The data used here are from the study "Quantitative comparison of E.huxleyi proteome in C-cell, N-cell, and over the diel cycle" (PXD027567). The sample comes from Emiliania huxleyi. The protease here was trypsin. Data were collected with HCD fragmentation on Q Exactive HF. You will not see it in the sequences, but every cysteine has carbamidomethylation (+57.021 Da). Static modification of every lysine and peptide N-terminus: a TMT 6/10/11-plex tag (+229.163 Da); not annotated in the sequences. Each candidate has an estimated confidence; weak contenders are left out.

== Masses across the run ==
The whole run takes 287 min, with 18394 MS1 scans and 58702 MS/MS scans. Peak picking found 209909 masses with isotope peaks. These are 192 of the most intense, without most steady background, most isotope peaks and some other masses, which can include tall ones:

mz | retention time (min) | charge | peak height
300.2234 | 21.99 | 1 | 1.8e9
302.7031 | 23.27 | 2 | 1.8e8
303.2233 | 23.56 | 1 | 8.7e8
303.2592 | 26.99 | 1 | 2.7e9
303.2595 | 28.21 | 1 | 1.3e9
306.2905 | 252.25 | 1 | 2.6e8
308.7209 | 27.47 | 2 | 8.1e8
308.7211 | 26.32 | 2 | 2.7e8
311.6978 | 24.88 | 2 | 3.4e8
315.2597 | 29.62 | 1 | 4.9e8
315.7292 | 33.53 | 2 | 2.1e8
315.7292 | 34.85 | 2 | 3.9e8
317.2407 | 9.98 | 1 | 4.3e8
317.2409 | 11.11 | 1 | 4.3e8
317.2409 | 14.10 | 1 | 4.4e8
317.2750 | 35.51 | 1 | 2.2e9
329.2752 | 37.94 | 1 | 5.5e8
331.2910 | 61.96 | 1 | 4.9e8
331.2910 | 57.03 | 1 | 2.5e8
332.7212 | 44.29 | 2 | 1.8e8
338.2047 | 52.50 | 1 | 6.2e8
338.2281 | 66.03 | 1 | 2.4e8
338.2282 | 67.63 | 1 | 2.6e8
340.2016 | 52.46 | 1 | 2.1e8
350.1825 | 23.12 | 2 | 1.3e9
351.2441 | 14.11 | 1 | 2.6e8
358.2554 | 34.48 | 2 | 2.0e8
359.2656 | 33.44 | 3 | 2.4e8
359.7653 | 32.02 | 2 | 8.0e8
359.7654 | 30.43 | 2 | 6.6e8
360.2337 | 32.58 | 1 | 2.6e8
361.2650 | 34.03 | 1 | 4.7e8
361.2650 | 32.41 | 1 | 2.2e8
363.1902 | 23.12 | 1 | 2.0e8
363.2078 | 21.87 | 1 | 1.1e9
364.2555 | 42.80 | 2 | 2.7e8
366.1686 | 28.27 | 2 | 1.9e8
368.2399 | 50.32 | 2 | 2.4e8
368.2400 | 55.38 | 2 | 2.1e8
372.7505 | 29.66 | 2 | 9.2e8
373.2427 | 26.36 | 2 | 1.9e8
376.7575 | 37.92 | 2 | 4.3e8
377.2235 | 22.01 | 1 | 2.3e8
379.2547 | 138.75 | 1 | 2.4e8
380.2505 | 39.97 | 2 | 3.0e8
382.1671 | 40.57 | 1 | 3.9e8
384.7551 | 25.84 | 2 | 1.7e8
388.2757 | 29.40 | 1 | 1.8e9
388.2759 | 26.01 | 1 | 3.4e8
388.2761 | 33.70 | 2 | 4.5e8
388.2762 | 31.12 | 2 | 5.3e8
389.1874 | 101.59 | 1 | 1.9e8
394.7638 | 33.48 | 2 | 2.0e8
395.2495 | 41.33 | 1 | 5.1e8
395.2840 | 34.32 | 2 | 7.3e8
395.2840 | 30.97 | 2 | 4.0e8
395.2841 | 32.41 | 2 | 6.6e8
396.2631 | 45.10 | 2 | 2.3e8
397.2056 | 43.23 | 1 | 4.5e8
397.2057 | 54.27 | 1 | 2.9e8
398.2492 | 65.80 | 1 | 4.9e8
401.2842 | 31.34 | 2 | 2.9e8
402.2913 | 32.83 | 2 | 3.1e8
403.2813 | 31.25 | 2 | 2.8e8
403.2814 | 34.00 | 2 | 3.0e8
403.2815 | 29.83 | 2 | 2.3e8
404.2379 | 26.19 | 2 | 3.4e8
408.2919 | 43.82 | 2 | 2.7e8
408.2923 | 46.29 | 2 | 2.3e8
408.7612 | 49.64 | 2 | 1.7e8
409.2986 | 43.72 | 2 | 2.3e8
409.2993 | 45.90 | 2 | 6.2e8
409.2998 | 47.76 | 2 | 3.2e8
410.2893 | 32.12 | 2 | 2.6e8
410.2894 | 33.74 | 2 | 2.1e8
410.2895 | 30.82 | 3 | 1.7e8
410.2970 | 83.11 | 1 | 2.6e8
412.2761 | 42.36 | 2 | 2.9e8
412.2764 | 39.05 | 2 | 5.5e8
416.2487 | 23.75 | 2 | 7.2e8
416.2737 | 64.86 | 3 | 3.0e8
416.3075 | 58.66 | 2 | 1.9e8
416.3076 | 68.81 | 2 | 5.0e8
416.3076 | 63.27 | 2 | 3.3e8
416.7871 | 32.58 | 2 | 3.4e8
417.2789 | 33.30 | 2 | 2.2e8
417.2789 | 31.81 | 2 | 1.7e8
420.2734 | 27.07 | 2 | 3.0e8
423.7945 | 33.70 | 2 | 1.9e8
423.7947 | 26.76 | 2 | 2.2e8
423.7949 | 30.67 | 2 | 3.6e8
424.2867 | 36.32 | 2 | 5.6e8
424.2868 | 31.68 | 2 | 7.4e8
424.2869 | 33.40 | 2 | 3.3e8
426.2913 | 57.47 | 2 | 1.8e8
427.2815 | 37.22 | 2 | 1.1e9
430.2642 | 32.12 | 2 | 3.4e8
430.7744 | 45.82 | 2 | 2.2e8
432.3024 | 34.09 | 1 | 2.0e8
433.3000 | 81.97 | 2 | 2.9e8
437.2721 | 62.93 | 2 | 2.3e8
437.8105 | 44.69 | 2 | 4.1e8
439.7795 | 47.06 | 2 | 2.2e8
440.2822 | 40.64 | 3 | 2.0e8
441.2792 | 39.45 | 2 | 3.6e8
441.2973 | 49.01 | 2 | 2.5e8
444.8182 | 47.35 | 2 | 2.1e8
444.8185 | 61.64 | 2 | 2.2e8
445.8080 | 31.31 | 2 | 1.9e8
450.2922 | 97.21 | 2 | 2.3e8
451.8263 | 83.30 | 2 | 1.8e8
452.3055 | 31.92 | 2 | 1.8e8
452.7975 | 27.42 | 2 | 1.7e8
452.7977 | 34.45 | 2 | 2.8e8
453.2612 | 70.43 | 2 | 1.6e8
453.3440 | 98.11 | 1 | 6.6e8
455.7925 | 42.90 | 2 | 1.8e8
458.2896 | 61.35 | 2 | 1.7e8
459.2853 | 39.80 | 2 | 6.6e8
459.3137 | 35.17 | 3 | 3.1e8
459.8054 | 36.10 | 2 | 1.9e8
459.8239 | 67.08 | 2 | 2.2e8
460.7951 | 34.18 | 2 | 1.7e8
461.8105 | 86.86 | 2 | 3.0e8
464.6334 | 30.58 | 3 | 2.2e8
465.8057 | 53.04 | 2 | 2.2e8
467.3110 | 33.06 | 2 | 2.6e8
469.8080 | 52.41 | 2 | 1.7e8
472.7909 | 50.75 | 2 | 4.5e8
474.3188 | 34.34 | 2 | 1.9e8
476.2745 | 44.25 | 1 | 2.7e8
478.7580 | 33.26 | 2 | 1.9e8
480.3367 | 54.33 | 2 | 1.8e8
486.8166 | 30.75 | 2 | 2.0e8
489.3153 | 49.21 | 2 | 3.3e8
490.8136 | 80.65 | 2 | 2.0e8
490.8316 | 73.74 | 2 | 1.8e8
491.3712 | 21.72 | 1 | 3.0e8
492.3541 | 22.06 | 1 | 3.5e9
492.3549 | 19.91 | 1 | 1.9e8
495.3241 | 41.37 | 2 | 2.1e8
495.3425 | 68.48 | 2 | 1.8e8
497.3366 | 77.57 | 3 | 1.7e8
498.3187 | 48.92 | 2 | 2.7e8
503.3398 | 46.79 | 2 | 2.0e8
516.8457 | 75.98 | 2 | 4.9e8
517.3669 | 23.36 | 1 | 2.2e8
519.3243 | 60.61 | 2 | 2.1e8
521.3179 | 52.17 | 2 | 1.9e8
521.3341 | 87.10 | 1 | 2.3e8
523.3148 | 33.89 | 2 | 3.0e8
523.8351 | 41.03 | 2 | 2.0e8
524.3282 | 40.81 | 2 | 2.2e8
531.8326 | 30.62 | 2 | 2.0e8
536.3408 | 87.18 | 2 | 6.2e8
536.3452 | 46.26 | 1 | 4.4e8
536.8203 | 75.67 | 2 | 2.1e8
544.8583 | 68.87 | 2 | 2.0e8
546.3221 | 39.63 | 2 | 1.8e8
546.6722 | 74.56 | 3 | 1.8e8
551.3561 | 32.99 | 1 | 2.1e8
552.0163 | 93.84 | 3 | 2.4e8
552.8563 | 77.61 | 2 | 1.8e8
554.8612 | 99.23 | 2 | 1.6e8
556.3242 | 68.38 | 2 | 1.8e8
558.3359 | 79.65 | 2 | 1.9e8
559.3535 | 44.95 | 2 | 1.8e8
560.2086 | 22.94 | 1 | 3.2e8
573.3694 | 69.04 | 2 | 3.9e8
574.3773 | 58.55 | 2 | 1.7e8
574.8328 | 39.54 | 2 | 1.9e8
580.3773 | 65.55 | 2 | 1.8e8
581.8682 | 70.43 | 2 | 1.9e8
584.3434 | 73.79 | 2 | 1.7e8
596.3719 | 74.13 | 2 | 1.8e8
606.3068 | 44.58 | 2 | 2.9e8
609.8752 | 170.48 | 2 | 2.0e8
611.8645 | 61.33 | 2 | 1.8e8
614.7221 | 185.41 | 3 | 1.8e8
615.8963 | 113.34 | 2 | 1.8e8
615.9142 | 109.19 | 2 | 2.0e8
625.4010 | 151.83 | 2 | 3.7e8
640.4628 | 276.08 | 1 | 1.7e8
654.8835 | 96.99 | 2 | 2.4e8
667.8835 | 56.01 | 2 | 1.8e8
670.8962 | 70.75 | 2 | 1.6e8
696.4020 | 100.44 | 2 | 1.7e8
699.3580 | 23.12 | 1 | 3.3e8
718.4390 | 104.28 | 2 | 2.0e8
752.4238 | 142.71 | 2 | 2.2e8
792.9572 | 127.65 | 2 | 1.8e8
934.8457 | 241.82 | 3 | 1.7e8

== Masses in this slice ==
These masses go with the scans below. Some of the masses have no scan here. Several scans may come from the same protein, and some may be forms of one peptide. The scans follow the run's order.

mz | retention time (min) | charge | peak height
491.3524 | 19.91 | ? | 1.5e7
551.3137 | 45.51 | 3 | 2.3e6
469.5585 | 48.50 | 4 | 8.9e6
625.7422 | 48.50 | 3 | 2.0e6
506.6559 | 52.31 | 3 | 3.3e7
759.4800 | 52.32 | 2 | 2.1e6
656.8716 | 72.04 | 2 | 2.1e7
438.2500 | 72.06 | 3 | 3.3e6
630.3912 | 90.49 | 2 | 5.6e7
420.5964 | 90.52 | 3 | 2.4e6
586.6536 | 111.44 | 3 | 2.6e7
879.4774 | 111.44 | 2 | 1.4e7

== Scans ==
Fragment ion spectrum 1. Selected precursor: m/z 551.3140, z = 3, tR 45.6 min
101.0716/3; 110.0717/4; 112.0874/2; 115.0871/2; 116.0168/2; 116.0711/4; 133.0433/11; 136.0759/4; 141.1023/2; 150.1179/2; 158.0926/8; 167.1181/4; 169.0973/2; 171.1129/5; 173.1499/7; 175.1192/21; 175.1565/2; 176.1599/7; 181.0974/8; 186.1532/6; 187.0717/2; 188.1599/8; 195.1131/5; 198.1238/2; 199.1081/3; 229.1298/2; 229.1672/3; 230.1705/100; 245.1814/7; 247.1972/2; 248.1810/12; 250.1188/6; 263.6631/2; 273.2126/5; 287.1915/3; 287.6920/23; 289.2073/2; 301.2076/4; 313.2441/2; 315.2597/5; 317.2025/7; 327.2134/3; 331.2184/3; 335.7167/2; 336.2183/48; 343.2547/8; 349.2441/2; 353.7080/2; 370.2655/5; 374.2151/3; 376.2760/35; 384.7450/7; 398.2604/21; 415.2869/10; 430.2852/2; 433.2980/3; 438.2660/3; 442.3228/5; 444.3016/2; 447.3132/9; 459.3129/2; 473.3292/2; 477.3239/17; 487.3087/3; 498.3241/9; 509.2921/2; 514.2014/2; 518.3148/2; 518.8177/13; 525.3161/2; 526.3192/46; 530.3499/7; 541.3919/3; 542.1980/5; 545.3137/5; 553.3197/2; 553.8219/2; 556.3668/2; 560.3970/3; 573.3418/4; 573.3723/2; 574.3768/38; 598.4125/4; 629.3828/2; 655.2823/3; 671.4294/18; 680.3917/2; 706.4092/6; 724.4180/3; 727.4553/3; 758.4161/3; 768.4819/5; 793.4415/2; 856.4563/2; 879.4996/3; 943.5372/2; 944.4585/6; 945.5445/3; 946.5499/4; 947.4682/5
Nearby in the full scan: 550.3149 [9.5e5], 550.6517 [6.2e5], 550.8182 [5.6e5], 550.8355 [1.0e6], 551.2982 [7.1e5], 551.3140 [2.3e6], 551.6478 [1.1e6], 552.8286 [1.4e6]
Interpretation: PAQPTCPPPTK
Match confidence: 99%
Explained peaks:
  101.0716 Imm-Q
  133.0433 Imm-C(cam)
  167.1181 internal-PP-CO
  171.1129 internal-PT-CO
  181.0974 internal-PT-H2O
  195.1131 internal-PP
  199.1081 internal-PT
  230.1705 tag ion
  287.6920 y3^2
  327.2134 y4-H2O^2
  336.2183 y4^2
  370.2655 a2
  376.2760 y1
  384.7450 y5^2
  398.2604 b2
  459.3129 y2-H2O
  477.3239 y2
  498.3241 a3
  509.2921 b3-NH3
  526.3192 b3
  545.3137 p-H2O^3
  556.3668 y3-H2O
  574.3768 y3
  671.4294 y4
  706.4092 b5-H2O
  724.4180 b5
  768.4819 y5

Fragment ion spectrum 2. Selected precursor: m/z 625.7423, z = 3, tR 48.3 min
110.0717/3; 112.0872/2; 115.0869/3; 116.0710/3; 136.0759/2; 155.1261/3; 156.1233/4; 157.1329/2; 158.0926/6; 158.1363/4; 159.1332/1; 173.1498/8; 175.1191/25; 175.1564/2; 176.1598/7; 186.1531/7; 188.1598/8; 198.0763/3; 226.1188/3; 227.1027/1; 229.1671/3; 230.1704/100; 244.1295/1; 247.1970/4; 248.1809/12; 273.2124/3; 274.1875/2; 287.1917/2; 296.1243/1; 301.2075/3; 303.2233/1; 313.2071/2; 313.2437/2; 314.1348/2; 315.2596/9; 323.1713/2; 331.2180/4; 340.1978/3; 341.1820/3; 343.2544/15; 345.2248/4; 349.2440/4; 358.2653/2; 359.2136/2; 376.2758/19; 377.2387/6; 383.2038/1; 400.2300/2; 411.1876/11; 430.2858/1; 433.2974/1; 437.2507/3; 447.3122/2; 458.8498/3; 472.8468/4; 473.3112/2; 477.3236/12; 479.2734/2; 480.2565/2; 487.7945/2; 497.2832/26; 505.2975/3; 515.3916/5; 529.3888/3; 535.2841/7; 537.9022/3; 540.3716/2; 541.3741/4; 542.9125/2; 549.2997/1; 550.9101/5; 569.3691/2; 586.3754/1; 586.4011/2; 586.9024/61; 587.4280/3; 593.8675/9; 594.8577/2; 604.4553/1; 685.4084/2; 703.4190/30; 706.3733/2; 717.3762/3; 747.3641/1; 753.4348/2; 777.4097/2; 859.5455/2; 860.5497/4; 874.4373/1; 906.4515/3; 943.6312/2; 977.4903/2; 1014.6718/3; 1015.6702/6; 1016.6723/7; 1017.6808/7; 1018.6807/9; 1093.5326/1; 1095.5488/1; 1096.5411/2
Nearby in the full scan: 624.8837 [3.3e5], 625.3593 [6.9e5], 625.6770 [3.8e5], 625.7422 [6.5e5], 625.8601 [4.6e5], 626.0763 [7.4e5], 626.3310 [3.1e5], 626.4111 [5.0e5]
Interpretation: KKLDPETK
Match confidence: 99%
Explained peaks:
  230.1704 tag ion
  358.2653 y1-H2O
  376.2758 y1
  472.8468 b2^2
  477.3236 y2
  529.3888 b3^2
  586.3754 internal-KLD
  586.9024 b4^2
  587.4280 b1
  685.4084 y4-H2O
  703.4190 y4

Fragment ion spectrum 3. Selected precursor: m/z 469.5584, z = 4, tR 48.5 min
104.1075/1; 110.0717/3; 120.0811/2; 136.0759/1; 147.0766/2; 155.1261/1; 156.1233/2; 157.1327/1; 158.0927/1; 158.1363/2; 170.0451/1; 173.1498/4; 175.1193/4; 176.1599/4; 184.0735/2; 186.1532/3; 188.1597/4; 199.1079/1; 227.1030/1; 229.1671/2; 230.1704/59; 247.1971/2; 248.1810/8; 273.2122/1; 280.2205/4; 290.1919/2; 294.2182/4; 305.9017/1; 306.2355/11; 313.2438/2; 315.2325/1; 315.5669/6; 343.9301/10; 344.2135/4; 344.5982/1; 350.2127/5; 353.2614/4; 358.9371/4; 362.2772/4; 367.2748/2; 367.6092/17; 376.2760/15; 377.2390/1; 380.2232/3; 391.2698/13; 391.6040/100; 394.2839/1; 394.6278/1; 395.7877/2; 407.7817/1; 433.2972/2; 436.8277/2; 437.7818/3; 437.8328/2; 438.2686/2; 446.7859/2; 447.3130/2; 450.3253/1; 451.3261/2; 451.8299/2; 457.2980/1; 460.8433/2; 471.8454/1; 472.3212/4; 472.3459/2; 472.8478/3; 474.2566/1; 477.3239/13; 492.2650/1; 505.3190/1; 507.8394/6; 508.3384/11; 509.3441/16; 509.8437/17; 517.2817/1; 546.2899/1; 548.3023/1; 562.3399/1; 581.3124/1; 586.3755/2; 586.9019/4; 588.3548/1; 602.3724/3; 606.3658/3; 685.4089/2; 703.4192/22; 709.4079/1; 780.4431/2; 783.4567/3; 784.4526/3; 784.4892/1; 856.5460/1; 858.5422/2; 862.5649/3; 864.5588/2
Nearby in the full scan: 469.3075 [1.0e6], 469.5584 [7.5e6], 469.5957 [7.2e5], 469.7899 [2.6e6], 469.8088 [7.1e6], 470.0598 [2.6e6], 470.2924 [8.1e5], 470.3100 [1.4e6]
The same neutral mass as scan 2, at another charge and at about the same time. Recurring here: scan 2's b2^2, b4^2, y1, y2 and y4.
Interpretation: KKLDPETK
Match confidence: 99%
Explained peaks:
  230.1704 tag ion
  294.2182 b1^2
  315.5669 b2^3
  353.2614 b3^3
  376.2760 y1
  391.6040 b4^3
  472.8478 b2^2
  477.3239 y2
  586.3755 internal-KLD
  586.9019 b4^2
  588.3548 y3-H2O
  606.3658 y3
  685.4089 y4-H2O
  703.4192 y4

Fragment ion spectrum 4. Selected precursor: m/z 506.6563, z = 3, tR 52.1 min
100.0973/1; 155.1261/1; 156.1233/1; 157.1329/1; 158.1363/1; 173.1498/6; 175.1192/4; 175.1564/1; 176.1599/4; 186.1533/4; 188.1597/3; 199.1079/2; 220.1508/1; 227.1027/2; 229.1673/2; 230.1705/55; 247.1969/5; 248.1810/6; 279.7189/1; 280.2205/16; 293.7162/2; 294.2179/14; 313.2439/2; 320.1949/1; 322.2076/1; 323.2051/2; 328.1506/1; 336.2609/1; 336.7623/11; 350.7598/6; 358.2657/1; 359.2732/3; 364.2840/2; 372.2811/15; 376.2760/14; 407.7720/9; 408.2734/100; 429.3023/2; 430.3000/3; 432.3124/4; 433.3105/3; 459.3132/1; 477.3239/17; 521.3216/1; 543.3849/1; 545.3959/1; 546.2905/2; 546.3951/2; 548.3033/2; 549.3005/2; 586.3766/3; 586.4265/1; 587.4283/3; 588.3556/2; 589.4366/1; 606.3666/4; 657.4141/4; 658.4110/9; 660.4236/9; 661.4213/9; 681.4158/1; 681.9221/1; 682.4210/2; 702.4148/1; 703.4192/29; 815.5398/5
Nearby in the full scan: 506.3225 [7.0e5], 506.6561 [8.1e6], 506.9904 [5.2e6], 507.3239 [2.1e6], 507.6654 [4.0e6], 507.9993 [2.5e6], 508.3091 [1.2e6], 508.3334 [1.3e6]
Relative to scan 3, the neutral mass is about 357.26 Da lighter. Shared peaks include that scan's b1^2, y1, y2, y3 and y4. Shifted by that mass, divided by the ion's charge: that scan's b4^2 to 408.2734 (b3^2 here).
Interpretation: KLDPETK
Match confidence: 99%
Explained peaks:
  199.1079 internal-PE-CO
  227.1027 internal-PE
  230.1705 tag ion
  294.2179 b1^2
  328.1506 internal-PET
  350.7598 b2^2
  358.2657 y1-H2O
  376.2760 y1
  408.2734 b3^2
  459.3132 y2-H2O
  477.3239 y2
  521.3216 b5^2
  587.4283 b1
  588.3556 y3-H2O
  606.3666 y3
  703.4192 y4
  815.5398 b3

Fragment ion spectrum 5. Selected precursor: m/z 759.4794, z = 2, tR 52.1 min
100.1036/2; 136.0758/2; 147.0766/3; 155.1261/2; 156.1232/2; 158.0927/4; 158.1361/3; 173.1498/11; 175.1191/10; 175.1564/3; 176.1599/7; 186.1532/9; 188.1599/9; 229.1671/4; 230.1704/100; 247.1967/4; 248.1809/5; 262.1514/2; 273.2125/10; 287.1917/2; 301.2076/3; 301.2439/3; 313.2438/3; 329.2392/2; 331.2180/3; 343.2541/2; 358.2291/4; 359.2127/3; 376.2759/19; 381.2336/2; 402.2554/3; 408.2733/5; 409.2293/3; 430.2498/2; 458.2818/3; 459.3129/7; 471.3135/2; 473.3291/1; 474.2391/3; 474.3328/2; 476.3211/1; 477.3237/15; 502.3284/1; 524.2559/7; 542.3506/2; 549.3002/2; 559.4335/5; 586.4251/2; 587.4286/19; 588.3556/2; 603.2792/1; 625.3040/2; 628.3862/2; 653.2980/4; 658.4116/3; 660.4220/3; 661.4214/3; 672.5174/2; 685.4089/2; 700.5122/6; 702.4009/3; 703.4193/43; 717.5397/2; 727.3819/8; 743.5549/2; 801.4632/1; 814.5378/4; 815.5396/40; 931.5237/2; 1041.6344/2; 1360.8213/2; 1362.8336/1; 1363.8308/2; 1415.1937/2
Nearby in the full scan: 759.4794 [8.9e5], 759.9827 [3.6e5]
Same neutral mass as scan 4, at another charge and at about the same time. The peaks in common include scan 4's b1, b3, y1, y2 and y4.
Interpretation: KLDPETK
Match confidence: 95%
Explained peaks:
  230.1704 tag ion
  376.2759 y1
  459.3129 y2-H2O
  477.3237 y2
  559.4335 a1
  587.4286 b1
  588.3556 y3-H2O
  672.5174 a2
  685.4089 y4-H2O
  700.5122 b2
  703.4193 y4
  815.5396 b3
  931.5237 y6
  1041.6344 b5

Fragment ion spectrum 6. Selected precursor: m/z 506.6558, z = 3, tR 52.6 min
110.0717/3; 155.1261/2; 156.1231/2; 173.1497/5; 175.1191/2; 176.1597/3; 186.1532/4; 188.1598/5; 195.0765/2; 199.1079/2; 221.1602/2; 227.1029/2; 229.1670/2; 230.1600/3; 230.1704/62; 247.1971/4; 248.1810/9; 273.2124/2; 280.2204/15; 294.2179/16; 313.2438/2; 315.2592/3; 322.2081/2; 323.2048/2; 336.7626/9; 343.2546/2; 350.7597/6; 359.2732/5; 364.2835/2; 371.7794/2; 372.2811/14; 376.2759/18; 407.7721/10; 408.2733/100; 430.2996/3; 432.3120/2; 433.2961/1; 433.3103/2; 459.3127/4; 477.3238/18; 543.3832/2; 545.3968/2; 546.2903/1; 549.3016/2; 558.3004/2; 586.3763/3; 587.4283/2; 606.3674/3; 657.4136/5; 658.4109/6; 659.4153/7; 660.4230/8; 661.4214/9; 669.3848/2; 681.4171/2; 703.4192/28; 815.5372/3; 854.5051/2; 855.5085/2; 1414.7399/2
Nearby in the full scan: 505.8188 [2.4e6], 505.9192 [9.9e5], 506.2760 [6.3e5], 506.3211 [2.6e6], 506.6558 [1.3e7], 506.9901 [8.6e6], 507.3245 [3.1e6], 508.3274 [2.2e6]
Same neutral mass as scan 5, in a different charge state and at about the same time. The peaks in common include scan 5's b1, b3, y1, y2 and y4.
Interpretation: KLDPETK
Match confidence: 99%
Explained peaks:
  199.1079 internal-PE-CO
  227.1029 internal-PE
  230.1600 y2-H2O^2
  230.1704 tag ion
  294.2179 b1^2
  350.7597 b2^2
  376.2759 y1
  408.2733 b3^2
  459.3127 y2-H2O
  477.3238 y2
  587.4283 b1
  606.3674 y3
  703.4192 y4
  815.5372 b3

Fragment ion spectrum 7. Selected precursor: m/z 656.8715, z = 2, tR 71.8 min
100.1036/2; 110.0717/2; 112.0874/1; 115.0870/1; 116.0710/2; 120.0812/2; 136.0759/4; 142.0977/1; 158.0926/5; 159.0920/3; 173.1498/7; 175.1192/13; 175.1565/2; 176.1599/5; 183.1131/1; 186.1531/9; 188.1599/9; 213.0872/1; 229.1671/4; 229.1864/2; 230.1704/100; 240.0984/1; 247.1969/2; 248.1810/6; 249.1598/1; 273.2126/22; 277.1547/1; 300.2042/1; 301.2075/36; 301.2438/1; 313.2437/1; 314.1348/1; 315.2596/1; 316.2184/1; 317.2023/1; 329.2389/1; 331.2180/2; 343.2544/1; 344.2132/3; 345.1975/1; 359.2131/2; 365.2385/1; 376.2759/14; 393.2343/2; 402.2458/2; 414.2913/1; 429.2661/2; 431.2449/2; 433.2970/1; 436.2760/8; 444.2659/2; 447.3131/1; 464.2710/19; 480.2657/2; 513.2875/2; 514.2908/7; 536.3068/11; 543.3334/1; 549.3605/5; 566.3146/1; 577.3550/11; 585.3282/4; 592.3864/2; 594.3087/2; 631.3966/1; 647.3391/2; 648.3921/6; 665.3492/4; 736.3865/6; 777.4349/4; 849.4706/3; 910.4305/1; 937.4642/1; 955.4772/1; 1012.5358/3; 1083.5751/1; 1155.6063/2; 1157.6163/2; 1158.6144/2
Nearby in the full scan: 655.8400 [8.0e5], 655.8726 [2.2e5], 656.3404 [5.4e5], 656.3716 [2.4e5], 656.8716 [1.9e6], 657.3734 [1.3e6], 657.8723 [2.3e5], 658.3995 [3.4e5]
Interpretation: AYLAECK
Match confidence: 99%
Explained peaks:
  136.0759 Imm-Y
  230.1704 tag ion
  273.2126 a1
  301.2075 b1
  376.2759 y1
  436.2760 a2
  464.2710 b2
  536.3068 y2
  549.3605 a3
  577.3550 b3
  647.3391 y3-H2O
  648.3921 b4
  665.3492 y3
  736.3865 y4
  777.4349 b5
  849.4706 y5
  937.4642 b6
  1012.5358 y6

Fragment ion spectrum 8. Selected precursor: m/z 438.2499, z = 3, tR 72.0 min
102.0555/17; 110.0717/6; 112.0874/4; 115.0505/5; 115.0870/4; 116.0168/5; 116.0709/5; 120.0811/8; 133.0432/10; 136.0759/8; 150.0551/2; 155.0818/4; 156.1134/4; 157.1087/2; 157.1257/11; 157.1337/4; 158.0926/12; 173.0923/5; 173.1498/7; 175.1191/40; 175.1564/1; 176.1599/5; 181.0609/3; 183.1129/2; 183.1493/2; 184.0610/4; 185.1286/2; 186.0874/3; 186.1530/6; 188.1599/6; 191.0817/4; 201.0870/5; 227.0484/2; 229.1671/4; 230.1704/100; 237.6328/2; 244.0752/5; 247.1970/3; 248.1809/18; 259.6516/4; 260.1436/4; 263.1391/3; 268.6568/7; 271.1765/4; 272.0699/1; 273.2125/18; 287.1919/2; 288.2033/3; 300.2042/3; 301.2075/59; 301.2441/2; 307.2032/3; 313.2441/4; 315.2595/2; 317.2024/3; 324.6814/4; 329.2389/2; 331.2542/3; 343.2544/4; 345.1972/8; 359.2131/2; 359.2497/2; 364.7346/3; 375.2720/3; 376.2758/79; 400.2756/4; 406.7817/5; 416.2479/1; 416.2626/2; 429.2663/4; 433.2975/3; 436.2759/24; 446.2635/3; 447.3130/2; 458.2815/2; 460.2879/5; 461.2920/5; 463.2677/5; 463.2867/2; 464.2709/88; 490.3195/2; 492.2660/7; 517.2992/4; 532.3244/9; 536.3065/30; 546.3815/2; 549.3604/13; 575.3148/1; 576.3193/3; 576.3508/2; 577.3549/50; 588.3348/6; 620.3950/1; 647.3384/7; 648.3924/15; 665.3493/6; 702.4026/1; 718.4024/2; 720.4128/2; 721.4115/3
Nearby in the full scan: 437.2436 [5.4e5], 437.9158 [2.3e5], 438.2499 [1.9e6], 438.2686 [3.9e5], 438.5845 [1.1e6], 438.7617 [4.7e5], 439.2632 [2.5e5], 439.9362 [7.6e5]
The same neutral mass as scan 7, in a different charge state and at about the same time. Shared peaks include scan 7's b1, b2, b3, b4, y1, y2 and y3.
Interpretation: AYLAECK
Match confidence: 98%
Explained peaks:
  102.0555 Imm-E
  133.0432 Imm-C(cam)
  136.0759 Imm-Y
  157.1337 internal-LA-CO
  173.0923 internal-AE-CO
  185.1286 internal-LA
  201.0870 internal-AE
  230.1704 tag ion
  260.1436 y2-NH3^2
  268.6568 y2^2
  273.2125 a1
  301.2075 b1
  359.2497 y1-NH3
  376.2758 y1
  436.2759 a2
  446.2635 b2-H2O
  464.2709 b2
  536.3065 y2
  549.3604 a3
  577.3549 b3
  620.3950 a4
  647.3384 y3-H2O
  648.3924 b4
  665.3493 y3

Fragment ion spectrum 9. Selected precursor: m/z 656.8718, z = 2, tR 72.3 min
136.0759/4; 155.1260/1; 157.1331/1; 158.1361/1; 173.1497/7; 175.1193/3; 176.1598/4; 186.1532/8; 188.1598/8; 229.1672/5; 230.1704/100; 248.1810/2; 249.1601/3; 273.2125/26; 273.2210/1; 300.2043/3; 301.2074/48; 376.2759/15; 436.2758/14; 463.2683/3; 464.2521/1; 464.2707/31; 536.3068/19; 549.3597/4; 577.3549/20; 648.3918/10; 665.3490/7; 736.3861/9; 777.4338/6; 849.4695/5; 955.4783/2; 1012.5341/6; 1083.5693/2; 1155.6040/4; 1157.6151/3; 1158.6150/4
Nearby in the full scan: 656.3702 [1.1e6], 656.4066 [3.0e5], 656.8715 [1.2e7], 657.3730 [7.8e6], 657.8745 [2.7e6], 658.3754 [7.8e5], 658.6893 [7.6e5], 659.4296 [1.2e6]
Same precursor as scan 7. The peaks in common include scan 7's b4, b5, y1, y2, y3, y4, y5 and y6.
Interpretation: AYLAECK
Match confidence: 99%
Explained peaks:
  136.0759 Imm-Y
  230.1704 tag ion
  273.2125 a1
  301.2074 b1
  376.2759 y1
  436.2758 a2
  464.2707 b2
  536.3068 y2
  549.3597 a3
  577.3549 b3
  648.3918 b4
  665.3490 y3
  736.3861 y4
  777.4338 b5
  849.4695 y5
  1012.5341 y6

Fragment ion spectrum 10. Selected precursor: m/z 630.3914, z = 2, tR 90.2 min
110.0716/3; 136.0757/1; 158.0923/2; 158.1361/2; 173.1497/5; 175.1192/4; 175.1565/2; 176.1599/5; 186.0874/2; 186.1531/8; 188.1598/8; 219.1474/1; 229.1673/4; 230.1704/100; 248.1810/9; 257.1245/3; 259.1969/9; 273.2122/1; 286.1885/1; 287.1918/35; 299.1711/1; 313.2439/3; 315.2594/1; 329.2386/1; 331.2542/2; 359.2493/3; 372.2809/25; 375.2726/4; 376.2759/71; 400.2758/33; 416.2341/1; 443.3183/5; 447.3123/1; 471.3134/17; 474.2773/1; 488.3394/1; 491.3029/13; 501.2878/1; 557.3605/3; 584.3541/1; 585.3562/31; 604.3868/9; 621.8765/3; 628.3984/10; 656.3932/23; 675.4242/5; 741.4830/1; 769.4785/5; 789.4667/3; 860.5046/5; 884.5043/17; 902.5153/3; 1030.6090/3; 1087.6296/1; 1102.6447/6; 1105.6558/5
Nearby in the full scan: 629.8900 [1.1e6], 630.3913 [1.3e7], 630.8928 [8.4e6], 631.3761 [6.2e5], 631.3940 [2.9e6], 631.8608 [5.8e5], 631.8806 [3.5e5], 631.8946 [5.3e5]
Interpretation: GLANAIDK
Match confidence: 99%
Explained peaks:
  158.0923 internal-AN-CO
  186.0874 internal-AN
  230.1704 tag ion
  257.1245 internal-ANA
  259.1969 a1
  287.1918 b1
  299.1711 internal-LAN
  359.2493 y1-NH3
  372.2809 a2
  376.2759 y1
  400.2758 b2
  443.3183 a3
  471.3134 b3
  474.2773 y2-NH3
  491.3029 y2
  557.3605 a4
  585.3562 b4
  604.3868 y3
  621.8765 p-NH3^2
  628.3984 a5
  656.3932 b5
  675.4242 y4
  741.4830 a6
  769.4785 b6
  789.4667 y5
  860.5046 y6
  884.5043 b7

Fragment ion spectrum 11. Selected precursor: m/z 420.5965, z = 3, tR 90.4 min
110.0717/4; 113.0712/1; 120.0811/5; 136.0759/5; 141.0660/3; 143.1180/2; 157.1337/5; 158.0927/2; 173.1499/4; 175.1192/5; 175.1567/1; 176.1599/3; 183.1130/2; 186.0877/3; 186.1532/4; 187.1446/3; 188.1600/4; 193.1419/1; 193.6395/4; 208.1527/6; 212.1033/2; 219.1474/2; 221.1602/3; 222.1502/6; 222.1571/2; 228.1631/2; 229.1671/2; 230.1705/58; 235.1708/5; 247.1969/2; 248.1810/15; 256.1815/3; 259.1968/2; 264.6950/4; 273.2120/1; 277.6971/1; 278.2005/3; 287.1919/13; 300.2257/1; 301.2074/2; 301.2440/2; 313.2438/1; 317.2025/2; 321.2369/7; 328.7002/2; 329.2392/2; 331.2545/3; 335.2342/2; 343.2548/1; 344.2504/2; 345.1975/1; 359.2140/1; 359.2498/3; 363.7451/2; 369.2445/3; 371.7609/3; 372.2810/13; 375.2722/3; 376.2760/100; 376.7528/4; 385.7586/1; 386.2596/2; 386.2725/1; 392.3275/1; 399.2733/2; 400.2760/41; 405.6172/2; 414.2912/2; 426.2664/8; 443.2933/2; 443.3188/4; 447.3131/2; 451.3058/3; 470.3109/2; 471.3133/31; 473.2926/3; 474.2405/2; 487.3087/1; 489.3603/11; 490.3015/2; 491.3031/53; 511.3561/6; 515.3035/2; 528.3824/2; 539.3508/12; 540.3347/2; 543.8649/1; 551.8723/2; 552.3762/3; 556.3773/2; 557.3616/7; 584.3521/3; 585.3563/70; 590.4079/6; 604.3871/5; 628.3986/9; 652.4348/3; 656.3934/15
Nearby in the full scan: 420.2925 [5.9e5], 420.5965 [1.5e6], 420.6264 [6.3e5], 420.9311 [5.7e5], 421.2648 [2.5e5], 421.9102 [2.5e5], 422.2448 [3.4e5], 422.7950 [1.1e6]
The same neutral mass as scan 10, in a different charge state and at about the same time. The peaks in common include scan 10's b1, b2, b3, b4, b5, y1, y2 and y3.
Interpretation: GLANAIDK
Match confidence: 99%
Explained peaks:
  158.0927 internal-AN-CO
  186.0877 internal-AN
  230.1705 tag ion
  259.1968 a1
  287.1919 b1
  359.2498 y1-NH3
  372.2810 a2
  376.2760 y1
  400.2760 b2
  443.3188 a3
  471.3133 b3
  473.2926 y2-H2O
  491.3031 y2
  557.3616 a4
  585.3563 b4
  604.3871 y3
  628.3986 a5
  656.3934 b5

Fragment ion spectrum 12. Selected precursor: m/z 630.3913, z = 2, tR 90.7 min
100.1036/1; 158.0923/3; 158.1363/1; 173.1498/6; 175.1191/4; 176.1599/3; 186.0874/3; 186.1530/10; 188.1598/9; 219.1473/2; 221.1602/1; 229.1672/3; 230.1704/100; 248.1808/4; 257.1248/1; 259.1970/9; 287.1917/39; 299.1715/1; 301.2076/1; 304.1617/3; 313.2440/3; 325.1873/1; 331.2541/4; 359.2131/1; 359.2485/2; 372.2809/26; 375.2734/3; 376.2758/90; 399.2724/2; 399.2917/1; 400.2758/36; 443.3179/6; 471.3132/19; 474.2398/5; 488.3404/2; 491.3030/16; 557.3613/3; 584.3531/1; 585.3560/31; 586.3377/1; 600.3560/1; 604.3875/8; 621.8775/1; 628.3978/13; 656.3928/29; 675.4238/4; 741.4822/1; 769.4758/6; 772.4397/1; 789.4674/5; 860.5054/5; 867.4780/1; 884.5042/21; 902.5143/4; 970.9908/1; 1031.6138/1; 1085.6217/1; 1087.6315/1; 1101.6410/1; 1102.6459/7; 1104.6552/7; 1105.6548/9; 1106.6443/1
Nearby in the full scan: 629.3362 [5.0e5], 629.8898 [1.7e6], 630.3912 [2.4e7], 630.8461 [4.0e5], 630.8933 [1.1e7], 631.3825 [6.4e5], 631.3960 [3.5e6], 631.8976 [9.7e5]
Same precursor as scan 10. Recurring here: that scan's b6, b7, y1, y2, y3, y4, y5 and y6.
Interpretation: GLANAIDK
Match confidence: 99%
Explained peaks:
  158.0923 internal-AN-CO
  186.0874 internal-AN
  230.1704 tag ion
  257.1248 internal-ANA
  259.1970 a1
  287.1917 b1
  299.1715 internal-LAN
  359.2485 y1-NH3
  372.2809 a2
  376.2758 y1
  400.2758 b2
  443.3179 a3
  471.3132 b3
  491.3030 y2
  557.3613 a4
  585.3560 b4
  604.3875 y3
  621.8775 p-NH3^2
  628.3978 a5
  656.3928 b5
  675.4238 y4
  741.4822 a6
  769.4758 b6
  772.4397 y5-NH3
  789.4674 y5
  860.5054 y6
  867.4780 b7-NH3
  884.5042 b7

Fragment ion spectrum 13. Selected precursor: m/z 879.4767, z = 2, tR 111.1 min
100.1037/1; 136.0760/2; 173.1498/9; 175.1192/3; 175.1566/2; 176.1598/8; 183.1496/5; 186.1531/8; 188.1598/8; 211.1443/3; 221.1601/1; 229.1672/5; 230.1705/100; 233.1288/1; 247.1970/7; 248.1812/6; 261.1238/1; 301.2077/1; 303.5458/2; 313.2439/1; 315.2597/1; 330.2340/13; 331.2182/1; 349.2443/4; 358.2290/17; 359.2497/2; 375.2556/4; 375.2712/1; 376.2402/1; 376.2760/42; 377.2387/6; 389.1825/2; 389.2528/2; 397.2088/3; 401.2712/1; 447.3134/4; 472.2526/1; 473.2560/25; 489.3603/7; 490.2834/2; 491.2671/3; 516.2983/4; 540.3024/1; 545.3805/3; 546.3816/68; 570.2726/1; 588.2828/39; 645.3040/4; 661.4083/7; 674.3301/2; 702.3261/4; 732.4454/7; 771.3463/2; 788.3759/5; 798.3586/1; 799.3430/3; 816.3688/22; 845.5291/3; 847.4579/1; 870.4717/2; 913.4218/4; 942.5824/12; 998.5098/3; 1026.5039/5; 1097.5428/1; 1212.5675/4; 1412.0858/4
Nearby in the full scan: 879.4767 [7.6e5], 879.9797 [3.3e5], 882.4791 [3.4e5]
Interpretation: QDDGGNPIADGLK
Match confidence: 99%
Explained peaks:
  183.1496 internal-PI-CO
  211.1443 internal-PI
  230.1705 tag ion
  330.2340 a1
  358.2290 b1
  359.2497 y1-NH3
  376.2760 y1
  397.2088 internal-PIAD
  473.2560 b2
  489.3603 y2
  546.3816 y3
  570.2726 b3-H2O
  588.2828 b3
  645.3040 b4
  661.4083 y4
  674.3301 a5
  702.3261 b5
  732.4454 y5
  788.3759 a6
  798.3586 b6-H2O
  799.3430 b6-NH3
  816.3688 b6
  845.5291 y6
  870.4717 p-H2O^2
  913.4218 b7
  942.5824 y7
  998.5098 a8
  1026.5039 b8
  1097.5428 b9
  1212.5675 b10

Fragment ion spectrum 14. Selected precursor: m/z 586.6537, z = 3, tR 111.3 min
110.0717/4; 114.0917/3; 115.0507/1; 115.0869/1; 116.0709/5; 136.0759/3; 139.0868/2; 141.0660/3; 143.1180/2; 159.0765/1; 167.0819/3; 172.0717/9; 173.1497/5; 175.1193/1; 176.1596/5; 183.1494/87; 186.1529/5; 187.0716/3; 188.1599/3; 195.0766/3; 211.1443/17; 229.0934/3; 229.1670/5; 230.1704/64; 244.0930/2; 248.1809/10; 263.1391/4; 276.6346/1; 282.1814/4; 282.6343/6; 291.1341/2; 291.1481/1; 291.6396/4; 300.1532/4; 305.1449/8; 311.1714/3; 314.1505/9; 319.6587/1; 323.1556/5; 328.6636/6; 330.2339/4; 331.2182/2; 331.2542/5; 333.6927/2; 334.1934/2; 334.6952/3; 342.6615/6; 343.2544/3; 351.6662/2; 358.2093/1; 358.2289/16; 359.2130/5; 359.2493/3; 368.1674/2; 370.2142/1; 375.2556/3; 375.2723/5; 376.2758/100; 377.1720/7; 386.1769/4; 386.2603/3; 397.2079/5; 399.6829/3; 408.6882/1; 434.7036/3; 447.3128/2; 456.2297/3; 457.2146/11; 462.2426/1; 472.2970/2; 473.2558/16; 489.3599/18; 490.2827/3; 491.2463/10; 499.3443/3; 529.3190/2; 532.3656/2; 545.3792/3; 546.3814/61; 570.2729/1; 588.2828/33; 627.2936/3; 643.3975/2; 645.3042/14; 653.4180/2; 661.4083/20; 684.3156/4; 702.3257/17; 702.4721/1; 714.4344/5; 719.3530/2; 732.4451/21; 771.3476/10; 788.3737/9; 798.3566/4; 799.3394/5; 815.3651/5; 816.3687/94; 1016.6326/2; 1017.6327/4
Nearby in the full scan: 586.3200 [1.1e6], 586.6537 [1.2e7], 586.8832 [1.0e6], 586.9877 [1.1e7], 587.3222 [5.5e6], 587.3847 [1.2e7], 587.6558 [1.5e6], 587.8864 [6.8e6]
Same neutral mass as scan 13, at another charge and at about the same time. Recurring here: scan 13's b4, b5, b6, y1, y2, y3, y4 and y5.
Interpretation: QDDGGNPIADGLK
Match confidence: 99%
Explained peaks:
  115.0507 internal-GG
  159.0765 internal-AD-CO
  172.0717 internal-GN
  183.1494 internal-PI-CO
  187.0716 internal-AD
  211.1443 internal-PI
  229.0934 internal-GGN
  230.1704 tag ion
  244.0930 internal-ADG
  282.1814 internal-PIA
  300.1532 internal-IAD
  330.2339 a1
  358.2093 y5-NH3^2
  358.2289 b1
  359.2493 y1-NH3
  376.2758 y1
  397.2079 internal-PIAD
  456.2297 b2-NH3
  473.2558 b2
  489.3599 y2
  546.3814 y3
  570.2729 b3-H2O
  588.2828 b3
  627.2936 b4-H2O
  643.3975 y4-H2O
  645.3042 b4
  661.4083 y4
  684.3156 b5-H2O
  702.3257 b5
  714.4344 y5-H2O
  732.4451 y5
  788.3737 a6
  798.3566 b6-H2O
  799.3394 b6-NH3
  816.3687 b6

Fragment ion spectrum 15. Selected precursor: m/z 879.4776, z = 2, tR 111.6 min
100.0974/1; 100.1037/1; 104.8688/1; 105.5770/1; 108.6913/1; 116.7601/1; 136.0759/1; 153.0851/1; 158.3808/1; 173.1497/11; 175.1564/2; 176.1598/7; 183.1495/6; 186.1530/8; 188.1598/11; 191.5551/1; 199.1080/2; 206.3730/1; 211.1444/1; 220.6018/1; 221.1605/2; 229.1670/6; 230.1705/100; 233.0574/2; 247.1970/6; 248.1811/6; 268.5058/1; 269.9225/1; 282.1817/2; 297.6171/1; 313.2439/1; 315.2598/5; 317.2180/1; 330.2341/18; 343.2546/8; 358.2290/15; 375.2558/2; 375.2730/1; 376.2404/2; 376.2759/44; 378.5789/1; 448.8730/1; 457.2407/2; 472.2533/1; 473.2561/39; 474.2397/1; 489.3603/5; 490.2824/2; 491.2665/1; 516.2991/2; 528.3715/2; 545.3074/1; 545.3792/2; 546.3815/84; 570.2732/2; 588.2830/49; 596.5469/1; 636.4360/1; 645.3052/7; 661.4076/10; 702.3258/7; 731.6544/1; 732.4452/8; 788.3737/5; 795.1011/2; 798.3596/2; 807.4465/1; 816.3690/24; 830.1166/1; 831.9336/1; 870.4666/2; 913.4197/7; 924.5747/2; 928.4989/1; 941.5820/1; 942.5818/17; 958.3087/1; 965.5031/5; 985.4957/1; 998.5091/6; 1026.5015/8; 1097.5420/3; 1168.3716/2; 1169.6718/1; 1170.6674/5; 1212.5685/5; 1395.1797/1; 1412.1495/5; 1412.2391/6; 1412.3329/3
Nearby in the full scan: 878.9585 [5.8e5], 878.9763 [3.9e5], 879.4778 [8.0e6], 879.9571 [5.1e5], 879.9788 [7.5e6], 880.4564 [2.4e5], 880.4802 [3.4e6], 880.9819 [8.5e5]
The same neutral mass as scan 14, in a different charge state and at about the same time. The peaks in common include scan 14's b4, b5, b6, y1, y2, y3, y4 and y5.
Interpretation: QDDGGNPIADGLK
Match confidence: 99%
Explained peaks:
  183.1495 internal-PI-CO
  211.1444 internal-PI
  230.1705 tag ion
  282.1817 internal-PIA
  330.2341 a1
  358.2290 b1
  376.2759 y1
  473.2561 b2
  489.3603 y2
  528.3715 y3-H2O
  546.3815 y3
  570.2732 b3-H2O
  588.2830 b3
  645.3052 b4
  661.4076 y4
  702.3258 b5
  732.4452 y5
  788.3737 a6
  798.3596 b6-H2O
  816.3690 b6
  870.4666 p-H2O^2
  913.4197 b7
  924.5747 y7-H2O
  942.5818 y7
  998.5091 a8
  1026.5015 b8
  1097.5420 b9
  1170.6674 y10
  1212.5685 b10

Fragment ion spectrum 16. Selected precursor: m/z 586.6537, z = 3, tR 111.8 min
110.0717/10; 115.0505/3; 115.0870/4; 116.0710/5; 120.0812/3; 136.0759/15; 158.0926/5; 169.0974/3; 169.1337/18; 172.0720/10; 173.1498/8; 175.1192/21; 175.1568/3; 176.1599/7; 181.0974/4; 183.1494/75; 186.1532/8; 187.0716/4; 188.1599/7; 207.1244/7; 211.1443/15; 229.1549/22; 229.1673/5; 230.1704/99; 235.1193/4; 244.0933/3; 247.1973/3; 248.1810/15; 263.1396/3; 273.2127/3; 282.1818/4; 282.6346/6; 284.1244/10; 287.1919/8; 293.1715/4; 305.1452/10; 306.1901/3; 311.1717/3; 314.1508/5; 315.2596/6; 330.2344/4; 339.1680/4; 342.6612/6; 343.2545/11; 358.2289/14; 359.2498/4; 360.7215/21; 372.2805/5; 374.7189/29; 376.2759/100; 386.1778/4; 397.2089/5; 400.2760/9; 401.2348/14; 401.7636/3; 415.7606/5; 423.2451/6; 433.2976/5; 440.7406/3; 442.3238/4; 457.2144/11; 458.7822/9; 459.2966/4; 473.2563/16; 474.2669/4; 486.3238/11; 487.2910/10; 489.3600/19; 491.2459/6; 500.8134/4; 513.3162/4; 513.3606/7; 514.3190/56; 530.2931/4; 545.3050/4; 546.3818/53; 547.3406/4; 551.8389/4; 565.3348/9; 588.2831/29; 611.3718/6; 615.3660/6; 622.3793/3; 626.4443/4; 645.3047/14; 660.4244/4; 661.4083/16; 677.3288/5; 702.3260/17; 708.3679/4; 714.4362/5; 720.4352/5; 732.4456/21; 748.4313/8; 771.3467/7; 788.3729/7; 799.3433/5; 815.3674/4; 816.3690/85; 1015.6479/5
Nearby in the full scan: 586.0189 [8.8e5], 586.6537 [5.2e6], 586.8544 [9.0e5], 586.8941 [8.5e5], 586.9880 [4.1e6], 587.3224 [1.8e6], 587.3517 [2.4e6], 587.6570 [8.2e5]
The same precursor as scan 14. Shared peaks include scan 14's b4, b5, b6, y1, y2, y3, y4 and y5.
Interpretation: QDDGGNPIADGLK
Match confidence: 99%
Explained peaks:
  230.1704 tag ion
  244.0933 internal-ADG
  282.1818 internal-PIA
  330.2344 a1
  358.2289 b1
  359.2498 y1-NH3
  376.2759 y1
  397.2089 internal-PIAD
  473.2563 b2
  489.3600 y2
  546.3818 y3
  588.2831 b3
  645.3047 b4
  661.4083 y4
  702.3260 b5
  714.4362 y5-H2O
  732.4456 y5
  788.3729 a6
  799.3433 b6-NH3
  816.3690 b6

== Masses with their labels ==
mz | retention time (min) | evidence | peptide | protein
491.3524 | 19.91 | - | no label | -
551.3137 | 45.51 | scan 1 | PAQPTCPPPTK | Uncharacterized protein (R1CD24)
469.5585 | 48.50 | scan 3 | KKLDPETK | Uncharacterized protein (R1CD24)
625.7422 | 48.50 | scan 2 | KKLDPETK | Uncharacterized protein (R1CD24)
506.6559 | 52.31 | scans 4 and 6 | KLDPETK | Uncharacterized protein (R1CD24)
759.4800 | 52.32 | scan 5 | KLDPETK | Uncharacterized protein (R1CD24)
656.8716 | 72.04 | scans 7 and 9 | AYLAECK | Uncharacterized protein (R1CD24)
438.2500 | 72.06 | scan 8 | AYLAECK | Uncharacterized protein (R1CD24)
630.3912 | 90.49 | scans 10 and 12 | GLANAIDK | Uncharacterized protein (R1CD24)
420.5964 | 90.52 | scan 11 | GLANAIDK | Uncharacterized protein (R1CD24)
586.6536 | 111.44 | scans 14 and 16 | QDDGGNPIADGLK | Uncharacterized protein (R1CD24)
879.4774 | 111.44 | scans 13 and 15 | QDDGGNPIADGLK | Uncharacterized protein (R1CD24)

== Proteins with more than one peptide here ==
- Scans 1, 2, 3, 4, 5, 6, 7, 8, 9, 10, 11, 12, 13, 14, 15 and 16: 6 peptides of Uncharacterized protein (EMIHUDRAFT_444671, R1CD24). These scans cover residues 2-48 of its 182 residues.